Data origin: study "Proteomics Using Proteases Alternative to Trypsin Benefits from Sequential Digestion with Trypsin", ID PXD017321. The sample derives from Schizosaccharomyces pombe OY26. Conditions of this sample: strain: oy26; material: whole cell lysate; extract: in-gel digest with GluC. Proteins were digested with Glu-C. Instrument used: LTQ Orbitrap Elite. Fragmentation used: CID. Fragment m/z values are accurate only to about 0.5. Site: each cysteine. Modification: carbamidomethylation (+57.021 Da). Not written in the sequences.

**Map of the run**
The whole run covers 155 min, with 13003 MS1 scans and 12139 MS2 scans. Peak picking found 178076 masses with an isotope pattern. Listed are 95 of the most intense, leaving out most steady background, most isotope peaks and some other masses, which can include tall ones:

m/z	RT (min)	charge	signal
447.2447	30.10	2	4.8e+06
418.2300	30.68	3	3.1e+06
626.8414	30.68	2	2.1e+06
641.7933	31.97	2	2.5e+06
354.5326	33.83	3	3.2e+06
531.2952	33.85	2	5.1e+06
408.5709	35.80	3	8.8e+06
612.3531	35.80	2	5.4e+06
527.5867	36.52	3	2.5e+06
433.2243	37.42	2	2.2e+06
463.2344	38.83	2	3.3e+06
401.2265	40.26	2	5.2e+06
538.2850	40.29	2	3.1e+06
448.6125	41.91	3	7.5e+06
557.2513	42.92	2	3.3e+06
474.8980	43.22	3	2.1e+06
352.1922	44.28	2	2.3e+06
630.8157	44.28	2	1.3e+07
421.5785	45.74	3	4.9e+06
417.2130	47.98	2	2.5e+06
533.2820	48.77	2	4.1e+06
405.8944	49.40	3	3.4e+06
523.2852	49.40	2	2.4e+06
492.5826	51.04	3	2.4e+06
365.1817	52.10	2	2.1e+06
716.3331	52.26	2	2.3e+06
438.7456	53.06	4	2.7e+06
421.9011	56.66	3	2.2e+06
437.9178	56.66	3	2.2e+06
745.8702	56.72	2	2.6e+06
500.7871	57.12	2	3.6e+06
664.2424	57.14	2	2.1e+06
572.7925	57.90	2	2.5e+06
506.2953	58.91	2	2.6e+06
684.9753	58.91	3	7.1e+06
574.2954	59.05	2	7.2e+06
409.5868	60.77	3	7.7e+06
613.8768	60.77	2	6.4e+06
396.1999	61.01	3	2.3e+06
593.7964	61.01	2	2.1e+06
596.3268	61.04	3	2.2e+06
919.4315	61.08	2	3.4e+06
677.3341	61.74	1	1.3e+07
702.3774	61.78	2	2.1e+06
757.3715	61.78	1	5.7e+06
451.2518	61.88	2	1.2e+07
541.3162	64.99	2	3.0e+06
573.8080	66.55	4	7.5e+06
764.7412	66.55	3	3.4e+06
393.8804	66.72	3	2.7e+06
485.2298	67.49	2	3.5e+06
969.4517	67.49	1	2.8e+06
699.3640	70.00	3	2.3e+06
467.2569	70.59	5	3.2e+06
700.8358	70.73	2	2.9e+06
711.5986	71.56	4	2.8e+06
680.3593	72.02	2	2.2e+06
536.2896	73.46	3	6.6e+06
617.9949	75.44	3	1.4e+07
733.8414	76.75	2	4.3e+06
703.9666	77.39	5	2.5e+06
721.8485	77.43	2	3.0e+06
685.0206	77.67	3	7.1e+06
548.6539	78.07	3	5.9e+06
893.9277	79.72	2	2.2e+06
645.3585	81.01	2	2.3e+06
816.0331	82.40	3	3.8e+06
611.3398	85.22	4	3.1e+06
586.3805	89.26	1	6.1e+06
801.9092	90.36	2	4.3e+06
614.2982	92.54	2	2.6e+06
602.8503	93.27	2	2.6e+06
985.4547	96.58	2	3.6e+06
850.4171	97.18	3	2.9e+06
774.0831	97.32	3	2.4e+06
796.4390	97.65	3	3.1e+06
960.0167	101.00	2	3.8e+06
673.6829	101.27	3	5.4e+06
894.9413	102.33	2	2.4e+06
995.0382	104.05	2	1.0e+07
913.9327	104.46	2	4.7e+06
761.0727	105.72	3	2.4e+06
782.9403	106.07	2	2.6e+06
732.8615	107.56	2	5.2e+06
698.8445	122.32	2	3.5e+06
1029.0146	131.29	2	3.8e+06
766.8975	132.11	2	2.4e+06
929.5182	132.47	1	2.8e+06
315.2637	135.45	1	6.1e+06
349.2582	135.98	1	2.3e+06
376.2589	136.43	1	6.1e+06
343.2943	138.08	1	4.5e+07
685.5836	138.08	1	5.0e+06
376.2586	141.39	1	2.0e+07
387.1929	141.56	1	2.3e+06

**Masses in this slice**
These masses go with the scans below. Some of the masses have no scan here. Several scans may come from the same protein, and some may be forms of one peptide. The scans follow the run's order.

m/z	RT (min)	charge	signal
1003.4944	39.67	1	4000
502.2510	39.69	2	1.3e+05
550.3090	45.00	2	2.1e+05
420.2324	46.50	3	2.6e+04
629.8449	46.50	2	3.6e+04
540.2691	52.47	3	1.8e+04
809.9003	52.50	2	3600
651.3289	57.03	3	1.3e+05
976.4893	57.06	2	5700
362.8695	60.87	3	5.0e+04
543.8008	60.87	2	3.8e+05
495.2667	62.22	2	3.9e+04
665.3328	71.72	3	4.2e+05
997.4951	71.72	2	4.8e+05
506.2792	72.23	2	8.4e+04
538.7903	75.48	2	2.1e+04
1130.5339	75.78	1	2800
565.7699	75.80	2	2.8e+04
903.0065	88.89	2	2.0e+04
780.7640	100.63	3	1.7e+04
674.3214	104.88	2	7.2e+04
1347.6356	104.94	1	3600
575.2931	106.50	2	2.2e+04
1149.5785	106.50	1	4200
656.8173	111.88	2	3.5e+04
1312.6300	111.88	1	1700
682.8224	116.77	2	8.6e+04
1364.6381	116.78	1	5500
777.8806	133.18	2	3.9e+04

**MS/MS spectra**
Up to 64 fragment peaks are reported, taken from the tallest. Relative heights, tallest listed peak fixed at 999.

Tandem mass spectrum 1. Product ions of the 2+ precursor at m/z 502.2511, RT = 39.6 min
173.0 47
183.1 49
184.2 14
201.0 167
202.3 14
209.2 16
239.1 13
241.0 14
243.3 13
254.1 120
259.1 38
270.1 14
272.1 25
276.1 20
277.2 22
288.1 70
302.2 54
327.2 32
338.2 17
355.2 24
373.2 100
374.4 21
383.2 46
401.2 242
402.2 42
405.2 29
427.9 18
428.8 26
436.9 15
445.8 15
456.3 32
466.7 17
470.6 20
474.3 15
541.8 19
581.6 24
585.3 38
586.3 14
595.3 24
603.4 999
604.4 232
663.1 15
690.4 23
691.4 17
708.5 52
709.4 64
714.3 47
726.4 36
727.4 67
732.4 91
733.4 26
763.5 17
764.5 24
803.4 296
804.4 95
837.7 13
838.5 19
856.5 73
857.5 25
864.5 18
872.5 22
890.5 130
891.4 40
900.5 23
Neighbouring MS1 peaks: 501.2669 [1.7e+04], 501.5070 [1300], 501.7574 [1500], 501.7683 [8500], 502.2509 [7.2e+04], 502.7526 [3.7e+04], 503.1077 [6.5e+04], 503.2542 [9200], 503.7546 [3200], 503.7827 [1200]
Match: ISAEPTKEE
Confidence in the match: 0.99
Not ruled out: none
Fragment matches: b2-H2O = 183.1, b2 = 201.0, b3-H2O = 254.1, y2-H2O = 259.1, b3 = 272.1, y2 = 277.2, y5++ = 302.2, a4 = 373.2, b4-H2O = 383.2, b4 = 401.2, y3 = 405.2, y5-H2O = 585.3, y5 = 603.4, y5 13C = 604.4, b7-H2O = 709.4, y6-H2O = 714.3, b7 = 727.4, y6 = 732.4, y6 13C = 733.4, y7 = 803.4, y7 13C = 804.4, b8 = 856.5, b8 13C = 857.5, y8-H2O = 872.5, y8 = 890.5, y8 13C = 891.4

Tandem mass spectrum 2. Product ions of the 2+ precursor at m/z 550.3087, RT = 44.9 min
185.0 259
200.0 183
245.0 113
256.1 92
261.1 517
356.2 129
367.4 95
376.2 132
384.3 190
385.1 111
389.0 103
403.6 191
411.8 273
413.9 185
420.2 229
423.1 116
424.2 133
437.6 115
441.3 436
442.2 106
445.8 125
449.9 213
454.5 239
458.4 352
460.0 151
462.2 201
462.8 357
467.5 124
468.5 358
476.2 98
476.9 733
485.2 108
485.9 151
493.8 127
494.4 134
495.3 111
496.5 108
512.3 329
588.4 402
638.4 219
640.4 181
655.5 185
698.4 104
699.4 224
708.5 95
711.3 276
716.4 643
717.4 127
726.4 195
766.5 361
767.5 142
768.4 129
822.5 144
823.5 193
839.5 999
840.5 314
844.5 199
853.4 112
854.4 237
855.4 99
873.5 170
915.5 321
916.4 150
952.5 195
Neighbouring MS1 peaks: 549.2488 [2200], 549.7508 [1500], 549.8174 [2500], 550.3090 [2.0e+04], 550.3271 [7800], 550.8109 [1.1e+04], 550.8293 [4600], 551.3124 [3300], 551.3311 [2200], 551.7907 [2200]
Match: LAAQQKAQLE
Confidence in the match: 0.99
Not ruled out: none
Fragment matches: b2 = 185.0, b3 = 256.1, y2 = 261.1, a4 or b7++ = 356.2, b4 = 384.3, y8++ = 458.4, b9++ = 476.9, y9++ = 493.8, b5 = 512.3, y5 = 588.4, b6 = 640.4, y6-H2O = 698.4, y6-NH3 = 699.4, b7 = 711.3, y6 = 716.4, y6 13C = 717.4, b8-NH3 = 822.5, b8 = 839.5, b8 13C = 840.5, y7 = 844.5, y8 = 915.5, y8 13C = 916.4, b9 = 952.5

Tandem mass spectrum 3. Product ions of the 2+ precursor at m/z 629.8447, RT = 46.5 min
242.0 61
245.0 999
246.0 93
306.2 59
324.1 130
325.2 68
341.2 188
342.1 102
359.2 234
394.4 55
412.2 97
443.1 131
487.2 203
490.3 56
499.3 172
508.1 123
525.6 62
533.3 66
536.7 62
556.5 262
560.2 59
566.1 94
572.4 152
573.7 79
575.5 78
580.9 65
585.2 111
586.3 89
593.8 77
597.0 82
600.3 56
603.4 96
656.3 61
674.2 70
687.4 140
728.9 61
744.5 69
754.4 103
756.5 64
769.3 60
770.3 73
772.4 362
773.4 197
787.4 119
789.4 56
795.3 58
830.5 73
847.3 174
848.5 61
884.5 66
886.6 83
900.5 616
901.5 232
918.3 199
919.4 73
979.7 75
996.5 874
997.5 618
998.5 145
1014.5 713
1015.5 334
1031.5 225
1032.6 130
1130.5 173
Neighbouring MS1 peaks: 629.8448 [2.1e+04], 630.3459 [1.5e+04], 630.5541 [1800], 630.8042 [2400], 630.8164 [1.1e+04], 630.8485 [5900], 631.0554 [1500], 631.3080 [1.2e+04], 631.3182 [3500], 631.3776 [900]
Match: KVLACSIKNPE
Confidence in the match: 0.99
Not ruled out: none
Fragment matches: y2 = 245.0, b3-NH3 = 324.1, b3 = 341.2, y3 = 359.2, b4-H2O = 394.4, b4 = 412.2, y4 = 487.2, b10++ = 556.5, b5 = 572.4, y5 = 600.3, y6 = 687.4, b7-H2O = 754.4, b7 = 772.4, b7 13C = 773.4, y7 = 847.3, y7 13C = 848.5, b8 = 900.5, b8 13C = 901.5, y8 = 918.3, y8 13C = 919.4, b9-H2O = 996.5, b9-H2O 13C = 997.5, b9 = 1014.5, b9 13C = 1015.5, y9 = 1031.5, y9 13C = 1032.6, y10 = 1130.5

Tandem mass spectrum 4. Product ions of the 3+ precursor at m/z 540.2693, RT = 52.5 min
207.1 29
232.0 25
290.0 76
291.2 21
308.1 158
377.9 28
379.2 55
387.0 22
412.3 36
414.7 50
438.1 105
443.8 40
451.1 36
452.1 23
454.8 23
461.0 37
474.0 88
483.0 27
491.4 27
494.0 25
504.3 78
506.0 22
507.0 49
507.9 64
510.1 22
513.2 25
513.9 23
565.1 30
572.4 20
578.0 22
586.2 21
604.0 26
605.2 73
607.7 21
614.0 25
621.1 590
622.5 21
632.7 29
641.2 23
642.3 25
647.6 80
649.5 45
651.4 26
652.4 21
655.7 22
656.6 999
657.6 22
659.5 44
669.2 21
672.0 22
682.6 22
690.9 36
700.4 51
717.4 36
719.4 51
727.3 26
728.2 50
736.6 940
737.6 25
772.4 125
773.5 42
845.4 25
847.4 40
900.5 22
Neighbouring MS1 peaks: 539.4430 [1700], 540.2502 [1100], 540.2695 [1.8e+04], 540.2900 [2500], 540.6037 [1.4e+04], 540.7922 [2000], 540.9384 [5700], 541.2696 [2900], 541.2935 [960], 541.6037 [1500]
Relative to scan 3, this peptide measures about 360.11 Da heavier. Shared peaks include scan 3's b4, b5, b7 and b8. Shifted by that mass, divided by the ion's charge: that scan's b10++ to 736.6 (b13++ here), y2 to 605.2 (y5 here), y4 to 847.4 (y7 here).
Match: KVLACSIKNPEACE
Confidence in the match: 0.99
Not ruled out: none
Fragment matches: y2 = 308.1, y3 = 379.2, b4 = 412.3, b12+++ = 438.1, b5 = 572.4, y5 = 605.2, b11++ = 621.1, b6-NH3 = 642.3, b12++ = 656.6, b13++ = 736.6, b7 = 772.4, b7 13C = 773.5, y7 = 847.4, b8 = 900.5

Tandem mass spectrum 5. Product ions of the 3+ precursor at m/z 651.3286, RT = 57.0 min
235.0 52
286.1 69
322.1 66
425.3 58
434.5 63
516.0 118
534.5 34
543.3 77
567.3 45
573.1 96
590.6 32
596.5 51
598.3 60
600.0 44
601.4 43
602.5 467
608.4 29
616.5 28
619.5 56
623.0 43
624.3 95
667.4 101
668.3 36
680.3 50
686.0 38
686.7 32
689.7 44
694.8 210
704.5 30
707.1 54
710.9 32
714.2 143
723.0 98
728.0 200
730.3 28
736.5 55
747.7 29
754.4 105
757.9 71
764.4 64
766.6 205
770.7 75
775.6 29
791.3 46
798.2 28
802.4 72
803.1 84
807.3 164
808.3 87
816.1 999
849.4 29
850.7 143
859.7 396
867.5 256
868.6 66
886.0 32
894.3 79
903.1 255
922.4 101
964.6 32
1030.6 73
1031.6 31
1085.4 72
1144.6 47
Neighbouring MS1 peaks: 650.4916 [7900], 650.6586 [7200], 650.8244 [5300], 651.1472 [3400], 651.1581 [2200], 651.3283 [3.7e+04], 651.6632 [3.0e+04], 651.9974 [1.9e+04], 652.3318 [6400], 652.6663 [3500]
Match: AAARPTVSIYNKDGSVSSE
Confidence in the match: 0.99
Not ruled out: none
Fragment matches: y2 = 235.0, y3 = 322.1, b10++ = 516.0, y10++ = 543.3, b11++ = 573.1, b18+++ = 602.5, b7 = 667.4, b7 13C = 668.3, y7 = 680.3, b13++ = 694.8, b14-H2O++ or b14-NH3++ = 714.2, b14++ = 723.0, b8 = 754.4, b15++ = 766.6, y8-NH3 = 791.3, b16++ = 816.1, b17-H2O++ = 850.7, b17++ = 859.7, b9 = 867.5, b9 13C = 868.6, b18++ = 903.1, y9 = 922.4, b10 = 1030.6, b10 13C = 1031.6, y10 = 1085.4, b11 = 1144.6

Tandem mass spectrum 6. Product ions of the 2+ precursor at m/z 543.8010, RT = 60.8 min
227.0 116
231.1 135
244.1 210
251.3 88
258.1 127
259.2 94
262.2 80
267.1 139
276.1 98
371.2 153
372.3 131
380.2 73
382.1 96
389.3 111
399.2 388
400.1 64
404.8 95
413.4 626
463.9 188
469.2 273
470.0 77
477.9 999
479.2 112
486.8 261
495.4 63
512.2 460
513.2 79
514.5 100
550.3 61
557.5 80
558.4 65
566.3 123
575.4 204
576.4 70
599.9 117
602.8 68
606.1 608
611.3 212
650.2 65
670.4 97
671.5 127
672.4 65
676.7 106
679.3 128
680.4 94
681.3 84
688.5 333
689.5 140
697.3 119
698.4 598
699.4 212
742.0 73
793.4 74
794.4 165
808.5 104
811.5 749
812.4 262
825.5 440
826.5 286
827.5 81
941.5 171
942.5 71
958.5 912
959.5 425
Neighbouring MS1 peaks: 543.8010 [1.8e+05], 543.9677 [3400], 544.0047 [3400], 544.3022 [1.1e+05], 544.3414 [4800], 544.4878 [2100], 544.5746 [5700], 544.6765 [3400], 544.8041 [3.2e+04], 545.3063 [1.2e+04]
Match: KFLSVLHEN
Confidence in the match: 0.99
Not ruled out: none
Fragment matches: y2-H2O = 244.1, b2-H2O = 258.1, y2 = 262.2, b2 = 276.1, b3-H2O = 371.2, b3 = 389.3, y3 = 399.2, y3 13C = 400.1, b7++ = 413.4, b8++ = 477.9, y4-NH3 = 495.4, y4 = 512.2, y4 13C = 513.2, b5-H2O = 557.5, b5 = 575.4, b5 13C = 576.4, y5 = 611.3, b6-H2O = 670.4, b6-NH3 = 671.5, b6-NH3 13C = 672.4, b6 = 688.5, b6 13C = 689.5, y6 = 698.4, y6 13C = 699.4, y7-H2O = 793.4, y7-NH3 = 794.4, b7-NH3 = 808.5, y7 = 811.5, y7 13C = 812.4, b7 = 825.5, b7 13C = 826.5, y8-NH3 = 941.5, y8-NH3 13C = 942.5, y8 = 958.5, y8 13C = 959.5

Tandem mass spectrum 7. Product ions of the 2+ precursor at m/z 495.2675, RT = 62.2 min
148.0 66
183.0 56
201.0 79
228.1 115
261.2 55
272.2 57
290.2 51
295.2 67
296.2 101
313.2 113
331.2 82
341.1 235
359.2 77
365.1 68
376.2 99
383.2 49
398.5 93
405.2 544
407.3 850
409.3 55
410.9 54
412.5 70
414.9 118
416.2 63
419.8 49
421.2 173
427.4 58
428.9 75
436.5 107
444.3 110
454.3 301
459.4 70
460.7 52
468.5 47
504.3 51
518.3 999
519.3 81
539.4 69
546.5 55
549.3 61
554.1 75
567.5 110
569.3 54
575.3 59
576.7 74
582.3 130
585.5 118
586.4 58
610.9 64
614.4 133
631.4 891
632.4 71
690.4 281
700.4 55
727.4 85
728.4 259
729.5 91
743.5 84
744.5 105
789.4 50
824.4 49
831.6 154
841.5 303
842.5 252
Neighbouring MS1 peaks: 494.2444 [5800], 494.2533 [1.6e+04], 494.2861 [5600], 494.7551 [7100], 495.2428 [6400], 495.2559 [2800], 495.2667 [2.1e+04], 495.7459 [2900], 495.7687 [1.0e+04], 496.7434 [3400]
Match: ASSILIDRD
Confidence in the match: 0.99
Not ruled out: none
Fragment matches: b3-H2O = 228.1, y2-H2O = 272.2, y2 = 290.2, b4 = 359.2, y3 = 405.2, y7-H2O++ = 407.3, a5 = 444.3, b5-H2O = 454.3, y4 = 518.3, y4 13C = 519.3, b6-H2O = 567.5, b6 = 585.5, b6 13C = 586.4, y5-NH3 = 614.4, y5 = 631.4, y5 13C = 632.4, b7 = 700.4, y6 = 744.5, y7 = 831.6

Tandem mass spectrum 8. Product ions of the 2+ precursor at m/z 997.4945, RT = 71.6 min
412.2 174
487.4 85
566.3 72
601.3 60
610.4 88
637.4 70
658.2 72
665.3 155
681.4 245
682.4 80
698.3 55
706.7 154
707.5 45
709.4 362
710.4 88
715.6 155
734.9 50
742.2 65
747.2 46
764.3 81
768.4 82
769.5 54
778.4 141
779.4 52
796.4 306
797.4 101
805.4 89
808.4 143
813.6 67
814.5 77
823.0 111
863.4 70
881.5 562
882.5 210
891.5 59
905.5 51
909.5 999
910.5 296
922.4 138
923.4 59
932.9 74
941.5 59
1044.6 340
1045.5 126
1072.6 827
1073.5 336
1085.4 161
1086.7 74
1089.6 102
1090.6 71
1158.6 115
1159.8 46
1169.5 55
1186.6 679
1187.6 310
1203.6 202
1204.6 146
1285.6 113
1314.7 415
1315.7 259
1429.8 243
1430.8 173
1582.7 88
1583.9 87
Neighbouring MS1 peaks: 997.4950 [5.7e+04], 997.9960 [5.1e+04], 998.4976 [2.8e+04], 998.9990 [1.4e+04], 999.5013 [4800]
Compared with scan 5, this peptide measures about 42.01 Da heavier. Shared peaks include that scan's y9 and y10. Moved by the same mass: scan 5's b7 to 709.4, b8 to 796.4, b9 to 909.5, b10 to 1072.6, b11 to 1186.6.
Match: [+42.0106]-AAARPTVSIYNKDGSVSSE
Confidence in the match: 0.99
Not ruled out: none
Fragment matches: b4 = 412.2, b6 = 610.4, a7 = 681.4, b7 = 709.4, b7 13C = 710.4, b13++ = 715.6, a8 = 768.4, b8-H2O = 778.4, b8 = 796.4, b8 13C = 797.4, y8 = 808.4, a9 = 881.5, b9-H2O = 891.5, b9 = 909.5, b9 13C = 910.5, y9 = 922.4, y9 13C = 923.4, a10 = 1044.6, b10 = 1072.6, b10 13C = 1073.5, y10 = 1085.4, a11 = 1158.6, b11-NH3 = 1169.5, b11 = 1186.6, b11 13C = 1187.6, y12 = 1285.6, b12 = 1314.7, b12 13C = 1315.7, b13 = 1429.8, b13 13C = 1430.8, y15 = 1582.7, y15 13C = 1583.9

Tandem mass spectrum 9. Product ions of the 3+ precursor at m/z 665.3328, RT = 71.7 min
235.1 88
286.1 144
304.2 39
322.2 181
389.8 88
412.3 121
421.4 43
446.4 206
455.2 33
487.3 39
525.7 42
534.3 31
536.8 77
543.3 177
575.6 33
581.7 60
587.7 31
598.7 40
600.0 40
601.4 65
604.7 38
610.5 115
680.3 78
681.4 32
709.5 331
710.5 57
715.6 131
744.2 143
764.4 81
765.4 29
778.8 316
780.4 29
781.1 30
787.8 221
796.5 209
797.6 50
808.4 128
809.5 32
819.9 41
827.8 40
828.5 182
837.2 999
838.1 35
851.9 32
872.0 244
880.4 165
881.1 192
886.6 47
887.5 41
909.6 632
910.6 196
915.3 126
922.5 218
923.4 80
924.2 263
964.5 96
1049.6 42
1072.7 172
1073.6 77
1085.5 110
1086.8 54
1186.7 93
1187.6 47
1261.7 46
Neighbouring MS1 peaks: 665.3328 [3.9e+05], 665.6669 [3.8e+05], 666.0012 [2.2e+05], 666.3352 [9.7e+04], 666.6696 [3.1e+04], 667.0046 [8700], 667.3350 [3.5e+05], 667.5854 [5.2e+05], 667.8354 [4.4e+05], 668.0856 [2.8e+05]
Same neutral mass as scan 8, at another charge and at about the same time. Shared peaks include that scan's b8, b9, b10, b11, b13++, y8, y9 and y10.
Match: [+42.0106]-AAARPTVSIYNKDGSVSSE
Confidence in the match: 0.99
Not ruled out: none
Fragment matches: y2 = 235.1, y3-H2O = 304.2, y3 = 322.2, b4 = 412.3, y4 = 421.4, b9-H2O++ = 446.4, y10-H2O++ = 534.3, b10++ = 536.8, y10++ = 543.3, b6 = 610.5, y7 = 680.3, b7 = 709.5, b7 13C = 710.5, b13++ = 715.6, b14++ = 744.2, b15++ = 787.8, b8 = 796.5, b8 13C = 797.6, y8 = 808.4, y8 13C = 809.5, b16++ = 837.2, b17++ = 880.4, b9 = 909.6, b9 13C = 910.6, b18-H2O++ = 915.3, y9 = 922.5, y9 13C = 923.4, b18++ = 924.2, b10 = 1072.7, b10 13C = 1073.6, y10 = 1085.5, b11 = 1186.7, b11 13C = 1187.6

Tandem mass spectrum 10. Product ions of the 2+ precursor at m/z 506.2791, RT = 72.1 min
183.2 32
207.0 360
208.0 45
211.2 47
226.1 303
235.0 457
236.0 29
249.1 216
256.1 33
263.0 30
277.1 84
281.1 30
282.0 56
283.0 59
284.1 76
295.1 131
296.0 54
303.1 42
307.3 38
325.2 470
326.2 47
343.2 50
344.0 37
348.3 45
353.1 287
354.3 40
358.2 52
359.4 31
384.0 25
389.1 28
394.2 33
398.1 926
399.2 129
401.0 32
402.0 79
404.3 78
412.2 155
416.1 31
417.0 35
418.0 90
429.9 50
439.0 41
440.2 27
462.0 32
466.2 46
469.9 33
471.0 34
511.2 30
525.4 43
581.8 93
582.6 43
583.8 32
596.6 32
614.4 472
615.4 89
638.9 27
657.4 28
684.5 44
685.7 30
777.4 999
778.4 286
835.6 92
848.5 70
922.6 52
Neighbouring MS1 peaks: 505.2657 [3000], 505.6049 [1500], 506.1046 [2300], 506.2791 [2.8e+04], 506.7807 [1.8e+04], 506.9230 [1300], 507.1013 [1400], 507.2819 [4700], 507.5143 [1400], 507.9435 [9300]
Match: YAYIPKVSA
Confidence in the match: 0.99
Not ruled out: none
Fragment matches: a2 = 207.0, b2 = 235.0, b3 = 398.1, b3 13C = 399.2, b4 = 511.2, y6 = 614.4, y6 13C = 615.4, y7 = 777.4, y7 13C = 778.4, b7 = 835.6, y8 = 848.5, b8 = 922.6

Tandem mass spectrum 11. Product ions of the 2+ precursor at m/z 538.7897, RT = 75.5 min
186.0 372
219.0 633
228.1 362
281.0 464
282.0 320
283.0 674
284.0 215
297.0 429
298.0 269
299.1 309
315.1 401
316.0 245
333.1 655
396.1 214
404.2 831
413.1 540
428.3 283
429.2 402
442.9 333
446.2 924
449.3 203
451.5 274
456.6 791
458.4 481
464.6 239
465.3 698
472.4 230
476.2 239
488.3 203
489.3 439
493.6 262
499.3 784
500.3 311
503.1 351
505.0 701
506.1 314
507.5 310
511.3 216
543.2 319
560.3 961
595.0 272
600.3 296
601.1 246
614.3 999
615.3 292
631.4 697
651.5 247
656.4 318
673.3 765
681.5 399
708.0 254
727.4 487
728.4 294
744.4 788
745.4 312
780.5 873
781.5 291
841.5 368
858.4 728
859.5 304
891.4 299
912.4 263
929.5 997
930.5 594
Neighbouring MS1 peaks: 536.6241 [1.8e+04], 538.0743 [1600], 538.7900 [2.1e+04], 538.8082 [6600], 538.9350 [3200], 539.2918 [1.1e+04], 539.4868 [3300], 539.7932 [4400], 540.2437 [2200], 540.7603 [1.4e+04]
Match: GKFALNLNAE
Confidence in the match: 0.99
Not ruled out: none
Fragment matches: b2 = 186.0, y2 = 219.0, y3 or b3 = 333.1, b4 = 404.2, y4-H2O = 428.3, y4 = 446.2, b5-H2O = 499.3, b5-H2O 13C = 500.3, y5 = 560.3, b6 = 631.4, y6 = 673.3, y7 = 744.4, y7 13C = 745.4, b8 = 858.4, b8 13C = 859.5, y8 = 891.4, b9-NH3 = 912.4, b9 = 929.5, b9 13C = 930.5

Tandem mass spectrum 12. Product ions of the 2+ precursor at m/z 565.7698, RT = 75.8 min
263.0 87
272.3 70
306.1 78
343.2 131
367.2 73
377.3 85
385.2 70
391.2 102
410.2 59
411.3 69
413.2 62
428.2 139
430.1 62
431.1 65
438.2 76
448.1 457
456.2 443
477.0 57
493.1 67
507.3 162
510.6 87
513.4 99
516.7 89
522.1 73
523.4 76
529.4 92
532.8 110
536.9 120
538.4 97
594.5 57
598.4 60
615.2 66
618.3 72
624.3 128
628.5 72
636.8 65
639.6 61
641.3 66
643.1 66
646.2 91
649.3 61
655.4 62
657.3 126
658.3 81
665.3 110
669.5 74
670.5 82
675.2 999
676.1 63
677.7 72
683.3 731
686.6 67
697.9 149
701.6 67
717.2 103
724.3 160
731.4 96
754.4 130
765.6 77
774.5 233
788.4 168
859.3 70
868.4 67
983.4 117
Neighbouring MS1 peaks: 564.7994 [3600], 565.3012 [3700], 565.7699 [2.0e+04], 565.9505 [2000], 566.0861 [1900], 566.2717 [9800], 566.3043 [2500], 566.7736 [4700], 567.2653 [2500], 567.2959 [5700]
Match: AAEALGGIANDE
Confidence in the match: 0.99
Not ruled out: none
Fragment matches: y2 = 263.0, b3 = 272.3, b4 = 343.2, a5 = 428.2, y4-H2O = 430.1, y4-NH3 = 431.1, b5-H2O = 438.2, y4 = 448.1, b5 = 456.2, b6 = 513.4, y6 = 618.3, y7-H2O = 657.3, b8-H2O = 665.3, y7 = 675.2, y7 13C = 676.1, b8 = 683.3, b9 = 754.4, y8 = 788.4, y9 = 859.3, b10 = 868.4, b11 = 983.4

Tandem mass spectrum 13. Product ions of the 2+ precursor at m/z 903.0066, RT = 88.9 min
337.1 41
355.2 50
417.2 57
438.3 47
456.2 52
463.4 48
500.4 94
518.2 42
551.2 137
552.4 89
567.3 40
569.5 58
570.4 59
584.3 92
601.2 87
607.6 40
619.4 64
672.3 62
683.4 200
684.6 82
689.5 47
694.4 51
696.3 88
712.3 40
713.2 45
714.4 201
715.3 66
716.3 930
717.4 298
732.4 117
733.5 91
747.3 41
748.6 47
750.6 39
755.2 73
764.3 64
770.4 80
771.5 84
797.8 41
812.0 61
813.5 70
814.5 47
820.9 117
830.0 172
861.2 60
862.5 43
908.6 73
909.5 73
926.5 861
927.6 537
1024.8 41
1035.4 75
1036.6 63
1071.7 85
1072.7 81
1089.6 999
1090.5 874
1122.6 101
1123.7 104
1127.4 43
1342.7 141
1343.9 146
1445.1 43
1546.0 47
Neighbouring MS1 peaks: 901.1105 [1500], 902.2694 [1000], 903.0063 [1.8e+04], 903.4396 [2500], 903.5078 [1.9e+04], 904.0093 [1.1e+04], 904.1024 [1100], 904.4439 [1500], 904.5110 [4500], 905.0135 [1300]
Match: ITQKVISGVYPGVTTIE
Confidence in the match: 0.99
Not ruled out: none
Fragment matches: b5 = 570.4, y6-H2O = 601.2, y6 = 619.4, b6 = 683.4, y7 = 716.3, y7 13C = 717.4, y14++ = 732.4, b7 = 770.4, b9-H2O = 908.6, b9-NH3 = 909.5, b9 = 926.5, b9 13C = 927.6, y10 = 1035.4, b10-H2O = 1071.7, b10 = 1089.6, b10 13C = 1090.5, y11 = 1122.6, b13 = 1342.7, b13 13C = 1343.9

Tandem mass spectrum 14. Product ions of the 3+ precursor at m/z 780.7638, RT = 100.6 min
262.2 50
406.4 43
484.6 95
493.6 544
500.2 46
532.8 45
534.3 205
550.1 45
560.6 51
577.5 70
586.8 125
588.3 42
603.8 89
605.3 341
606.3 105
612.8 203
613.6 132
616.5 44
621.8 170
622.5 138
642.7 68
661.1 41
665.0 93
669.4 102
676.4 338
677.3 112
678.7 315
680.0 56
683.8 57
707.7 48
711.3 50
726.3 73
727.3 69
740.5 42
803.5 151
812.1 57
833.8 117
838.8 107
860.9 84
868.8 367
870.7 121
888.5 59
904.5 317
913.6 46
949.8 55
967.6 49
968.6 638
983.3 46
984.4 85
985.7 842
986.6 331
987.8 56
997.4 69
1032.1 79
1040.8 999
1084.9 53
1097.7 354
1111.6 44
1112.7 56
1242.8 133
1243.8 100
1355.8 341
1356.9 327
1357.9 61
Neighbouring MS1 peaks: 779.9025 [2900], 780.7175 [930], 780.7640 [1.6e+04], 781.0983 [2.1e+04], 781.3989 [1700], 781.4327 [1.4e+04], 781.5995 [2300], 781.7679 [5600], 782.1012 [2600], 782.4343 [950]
Match: ASSILIDRDLSALPIVAAKGSNE
Confidence in the match: 0.90
Not ruled out: none
Fragment matches: y2 = 262.2, y4 = 406.4, y10++ = 493.6, y5 = 534.3, y11++ = 550.1, b11++ = 586.8, y6-NH3 = 588.3, y6 = 605.3, y6 13C = 606.3, b12-H2O++ = 612.8, b12++ = 621.8, b20+++ = 665.0, b13-H2O++ = 669.4, y7 = 676.4, y7 13C = 677.3, b13++ = 678.7, y16-H2O++ = 812.1, b17++ = 868.8, y9 = 888.5, y10-H2O = 967.6, y10 = 985.7, y10 13C = 986.6, b12 = 1242.8, b12 13C = 1243.8, b13 = 1355.8, b13 13C = 1356.9

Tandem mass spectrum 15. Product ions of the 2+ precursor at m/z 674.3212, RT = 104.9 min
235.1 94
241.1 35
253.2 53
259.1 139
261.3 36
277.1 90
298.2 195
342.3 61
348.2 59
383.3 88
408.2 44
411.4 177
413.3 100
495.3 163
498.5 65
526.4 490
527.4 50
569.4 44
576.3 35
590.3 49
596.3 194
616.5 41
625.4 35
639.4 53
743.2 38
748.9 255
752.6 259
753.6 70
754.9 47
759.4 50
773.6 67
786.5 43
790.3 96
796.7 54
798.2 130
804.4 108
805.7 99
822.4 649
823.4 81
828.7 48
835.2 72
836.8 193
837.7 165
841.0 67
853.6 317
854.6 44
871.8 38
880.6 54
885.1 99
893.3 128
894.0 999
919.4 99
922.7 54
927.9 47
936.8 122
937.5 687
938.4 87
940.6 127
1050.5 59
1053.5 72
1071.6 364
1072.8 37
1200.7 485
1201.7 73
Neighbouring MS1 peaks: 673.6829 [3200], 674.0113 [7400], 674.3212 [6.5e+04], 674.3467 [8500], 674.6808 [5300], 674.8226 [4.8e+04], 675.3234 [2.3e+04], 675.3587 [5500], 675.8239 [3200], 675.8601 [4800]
Match: IALIDPETSMEE
Confidence in the match: 0.99
Not ruled out: none
Fragment matches: y2-H2O = 259.1, y2 = 277.1, b3 = 298.2, a4 = 383.3, y3 = 408.2, b4 = 411.4, y4 = 495.3, a5 = 498.5, b5 = 526.4, b5 13C = 527.4, y5 = 596.3, b7 = 752.6, b7 13C = 753.6, y7-H2O = 804.4, y7 = 822.4, y7 13C = 823.4, b8 = 853.6, b8 13C = 854.6, y8-H2O = 919.4, b9-H2O = 922.7, y8 = 937.5, y8 13C = 938.4, b9 = 940.6, y9 = 1050.5, b10-H2O = 1053.5, b10 = 1071.6, b10 13C = 1072.8, b11 = 1200.7, b11 13C = 1201.7

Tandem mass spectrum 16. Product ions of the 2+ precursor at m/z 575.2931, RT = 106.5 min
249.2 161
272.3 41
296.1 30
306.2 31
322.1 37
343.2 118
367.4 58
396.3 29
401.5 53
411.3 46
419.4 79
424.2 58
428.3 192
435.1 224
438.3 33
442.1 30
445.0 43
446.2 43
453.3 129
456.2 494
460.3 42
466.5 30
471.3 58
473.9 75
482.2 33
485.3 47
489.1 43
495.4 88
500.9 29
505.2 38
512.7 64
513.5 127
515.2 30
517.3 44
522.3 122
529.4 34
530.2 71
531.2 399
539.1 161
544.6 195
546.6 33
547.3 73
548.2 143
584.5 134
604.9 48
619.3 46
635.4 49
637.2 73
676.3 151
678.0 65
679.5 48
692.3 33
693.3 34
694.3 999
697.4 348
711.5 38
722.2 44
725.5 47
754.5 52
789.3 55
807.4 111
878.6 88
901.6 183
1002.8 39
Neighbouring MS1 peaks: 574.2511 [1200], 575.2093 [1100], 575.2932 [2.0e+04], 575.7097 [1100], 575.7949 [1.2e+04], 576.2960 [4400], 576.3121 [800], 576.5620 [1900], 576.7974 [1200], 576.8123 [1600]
Match: AAEALGALGFTE
Confidence in the match: 0.99
Not ruled out: none
Fragment matches: y2 = 249.2, b3 = 272.3, b4 = 343.2, y3 = 396.3, a5 = 428.3, y4-H2O = 435.1, b5-H2O = 438.3, y4 = 453.3, b5 = 456.2, b6-H2O = 495.4, b6 = 513.5, y5-H2O = 548.2, b7 = 584.5, y6-H2O = 619.3, y7-H2O = 676.3, b8-H2O = 679.5, y7 = 694.3, b8 = 697.4, b9 = 754.5, y8 = 807.4, y9 = 878.6, b10 = 901.6, b11 = 1002.8

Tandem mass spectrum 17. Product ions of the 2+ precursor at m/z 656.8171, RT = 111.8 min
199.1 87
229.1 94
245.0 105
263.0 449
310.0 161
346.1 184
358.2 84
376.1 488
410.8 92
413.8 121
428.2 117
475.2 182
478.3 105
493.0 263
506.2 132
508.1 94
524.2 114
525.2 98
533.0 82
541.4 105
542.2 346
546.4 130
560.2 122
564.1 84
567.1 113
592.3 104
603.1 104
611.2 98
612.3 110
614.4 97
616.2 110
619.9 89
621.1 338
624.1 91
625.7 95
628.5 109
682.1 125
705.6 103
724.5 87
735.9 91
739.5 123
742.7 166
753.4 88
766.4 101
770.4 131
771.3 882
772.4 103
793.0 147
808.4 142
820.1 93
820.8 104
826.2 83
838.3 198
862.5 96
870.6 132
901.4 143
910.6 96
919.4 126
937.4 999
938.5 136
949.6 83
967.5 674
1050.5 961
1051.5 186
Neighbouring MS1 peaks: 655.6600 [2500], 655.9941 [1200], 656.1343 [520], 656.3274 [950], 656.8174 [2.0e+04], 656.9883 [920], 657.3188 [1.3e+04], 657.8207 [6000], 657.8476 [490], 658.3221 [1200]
Match: [+42.0106]-SSEPVPQAVIDE
Confidence in the match: 0.99
Not ruled out: none
Fragment matches: b2-H2O = 199.1, y2-H2O = 245.0, y2 = 263.0, b3 = 346.1, y3 = 376.1, y4 = 475.2, b5-H2O = 524.2, b5 = 542.2, b6-H2O = 621.1, y7-H2O = 753.4, y7 = 771.3, y7 13C = 772.4, b8 = 838.3, b9-H2O = 919.4, b9 = 937.4, b9 13C = 938.5, y9 = 967.5, b10 = 1050.5, b10 13C = 1051.5

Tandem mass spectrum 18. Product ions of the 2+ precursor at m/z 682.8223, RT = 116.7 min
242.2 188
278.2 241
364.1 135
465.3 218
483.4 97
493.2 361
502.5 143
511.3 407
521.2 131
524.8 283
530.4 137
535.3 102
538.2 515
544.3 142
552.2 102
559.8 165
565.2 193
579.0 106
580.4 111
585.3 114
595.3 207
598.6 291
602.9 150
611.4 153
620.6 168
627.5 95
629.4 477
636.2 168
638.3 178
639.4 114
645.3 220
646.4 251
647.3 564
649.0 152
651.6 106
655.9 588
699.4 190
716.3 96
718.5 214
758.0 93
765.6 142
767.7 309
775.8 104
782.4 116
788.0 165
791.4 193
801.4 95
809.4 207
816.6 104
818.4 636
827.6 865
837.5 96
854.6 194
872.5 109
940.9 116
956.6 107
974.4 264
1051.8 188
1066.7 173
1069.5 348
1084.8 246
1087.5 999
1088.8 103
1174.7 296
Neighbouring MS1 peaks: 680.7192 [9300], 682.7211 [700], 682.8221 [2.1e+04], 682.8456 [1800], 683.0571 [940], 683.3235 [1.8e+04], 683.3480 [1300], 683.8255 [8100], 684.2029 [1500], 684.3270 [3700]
Match: FDTFSTQFLSTA
Confidence in the match: 0.99
Not ruled out: none
Fragment matches: y3 = 278.2, b3 = 364.1, a4 = 483.4, b4-H2O = 493.2, b4 = 511.3, y5 = 538.2, b5-H2O = 580.4, b6 = 699.4, y7 = 767.7, b7-H2O = 809.4, b7 = 827.6, y8 = 854.6, b8-H2O = 956.6, b8 = 974.4, b9-H2O = 1069.5, b9 = 1087.5, b10 = 1174.7

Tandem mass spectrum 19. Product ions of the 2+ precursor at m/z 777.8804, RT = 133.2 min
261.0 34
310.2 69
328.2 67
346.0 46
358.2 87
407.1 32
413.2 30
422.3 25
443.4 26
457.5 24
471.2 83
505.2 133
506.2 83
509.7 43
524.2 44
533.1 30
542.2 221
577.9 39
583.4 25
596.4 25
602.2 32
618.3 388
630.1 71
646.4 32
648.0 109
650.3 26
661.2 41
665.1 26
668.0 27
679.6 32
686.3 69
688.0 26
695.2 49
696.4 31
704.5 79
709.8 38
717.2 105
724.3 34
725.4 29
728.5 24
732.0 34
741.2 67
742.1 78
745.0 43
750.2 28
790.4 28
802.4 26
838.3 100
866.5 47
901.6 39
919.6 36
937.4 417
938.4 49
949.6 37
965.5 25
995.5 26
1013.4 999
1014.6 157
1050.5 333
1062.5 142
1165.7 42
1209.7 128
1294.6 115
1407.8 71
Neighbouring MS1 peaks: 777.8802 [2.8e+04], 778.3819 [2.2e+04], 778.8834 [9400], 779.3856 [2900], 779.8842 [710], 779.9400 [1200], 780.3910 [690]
Against scan 17, this peptide measures about 242.13 Da heavier. Shared peaks include that scan's b3, b5, b8, b9 and b10. Shifted by that mass: that scan's y2 to 505.2 (y4 here), y3 to 618.3 (y5 here), y4 to 717.2 (y6 here), y7 to 1013.4 (y9 here), y9 to 1209.7 (y11 here).
Match: [+42.0106]-SSEPVPQAVIDELE
Confidence in the match: 0.99
Not ruled out: none
Fragment matches: y2 = 261.0, b3-H2O = 328.2, b3 = 346.0, y4 = 505.2, b5-H2O = 524.2, b5 = 542.2, y5 = 618.3, y6 = 717.2, b7-NH3 = 750.2, b8 = 838.3, b9 = 937.4, b9 13C = 938.4, y9-H2O = 995.5, y9 = 1013.4, y9 13C = 1014.6, b10 = 1050.5, y11 = 1209.7, b12 = 1294.6

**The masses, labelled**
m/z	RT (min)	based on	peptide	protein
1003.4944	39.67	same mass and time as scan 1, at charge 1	ISAEPTKEE	cdc22
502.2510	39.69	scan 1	ISAEPTKEE	cdc22
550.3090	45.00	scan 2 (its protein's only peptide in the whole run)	LAAQQKAQLE	xpo1 (rests on one peptide)
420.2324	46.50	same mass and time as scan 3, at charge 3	KVLACSIKNPE	cdc22
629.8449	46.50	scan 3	KVLACSIKNPE	cdc22
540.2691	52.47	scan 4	KVLACSIKNPEACE	cdc22
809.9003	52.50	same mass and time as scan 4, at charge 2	KVLACSIKNPEACE	cdc22
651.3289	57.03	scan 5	AAARPTVSIYNKDGSVSSE	rpl401
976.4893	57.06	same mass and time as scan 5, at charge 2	AAARPTVSIYNKDGSVSSE	rpl401
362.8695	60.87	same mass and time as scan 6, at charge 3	KFLSVLHEN	rpl401
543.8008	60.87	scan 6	KFLSVLHEN	rpl401
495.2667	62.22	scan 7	ASSILIDRD	sds23
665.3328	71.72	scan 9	[+42.0106]-AAARPTVSIYNKDGSVSSE	rpl401
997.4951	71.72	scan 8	[+42.0106]-AAARPTVSIYNKDGSVSSE	rpl401
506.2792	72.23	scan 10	YAYIPKVSA	lia1
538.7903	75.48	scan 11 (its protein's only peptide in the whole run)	GKFALNLNAE	Ess1 (rests on one peptide)
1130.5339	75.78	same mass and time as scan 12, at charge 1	AAEALGGIANDE	lia1
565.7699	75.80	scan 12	AAEALGGIANDE	lia1
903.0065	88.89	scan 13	ITQKVISGVYPGVTTIE	cdc22
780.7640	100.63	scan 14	ASSILIDRDLSALPIVAAKGSNE	sds23
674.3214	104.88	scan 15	IALIDPETSMEE	sds23
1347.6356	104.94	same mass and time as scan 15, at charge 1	IALIDPETSMEE	sds23
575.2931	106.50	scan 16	AAEALGALGFTE	lia1
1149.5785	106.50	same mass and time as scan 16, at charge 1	AAEALGALGFTE	lia1
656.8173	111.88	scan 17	[+42.0106]-SSEPVPQAVIDE	lia1
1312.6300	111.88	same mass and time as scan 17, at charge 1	[+42.0106]-SSEPVPQAVIDE	lia1
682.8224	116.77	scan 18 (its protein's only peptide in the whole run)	FDTFSTQFLSTA	sec28 (rests on one peptide)
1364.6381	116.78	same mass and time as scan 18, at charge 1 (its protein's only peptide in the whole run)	FDTFSTQFLSTA	sec28 (rests on one peptide)
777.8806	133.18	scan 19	[+42.0106]-SSEPVPQAVIDELE	lia1

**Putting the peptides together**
- Scans 1, 3, 4 and 13: 4 peptides of Ribonucleoside-diphosphate reductase large chain (cdc22, P36602). These scans cover residues 39-55, 779-787 and 794-807 of its 811 residues.
- Scans 5, 6, 8 and 9: 2 peptides of Large ribosomal subunit protein uL4B (rpl401, Q9P784). These scans cover residues 2-20 and 355-363 of its 363 residues.
- Scans 7, 14 and 15: 3 peptides of Protein sds23/moc1 (sds23, Q09826). These scans cover residues 55-89 of its 408 residues.
- Scans 10, 12, 16, 17 and 19: 5 peptides of Deoxyhypusine hydroxylase (lia1, Q9P6K9). These scans cover residues 2-15, 100-111, 262-273 and 310-318 of its 318 residues.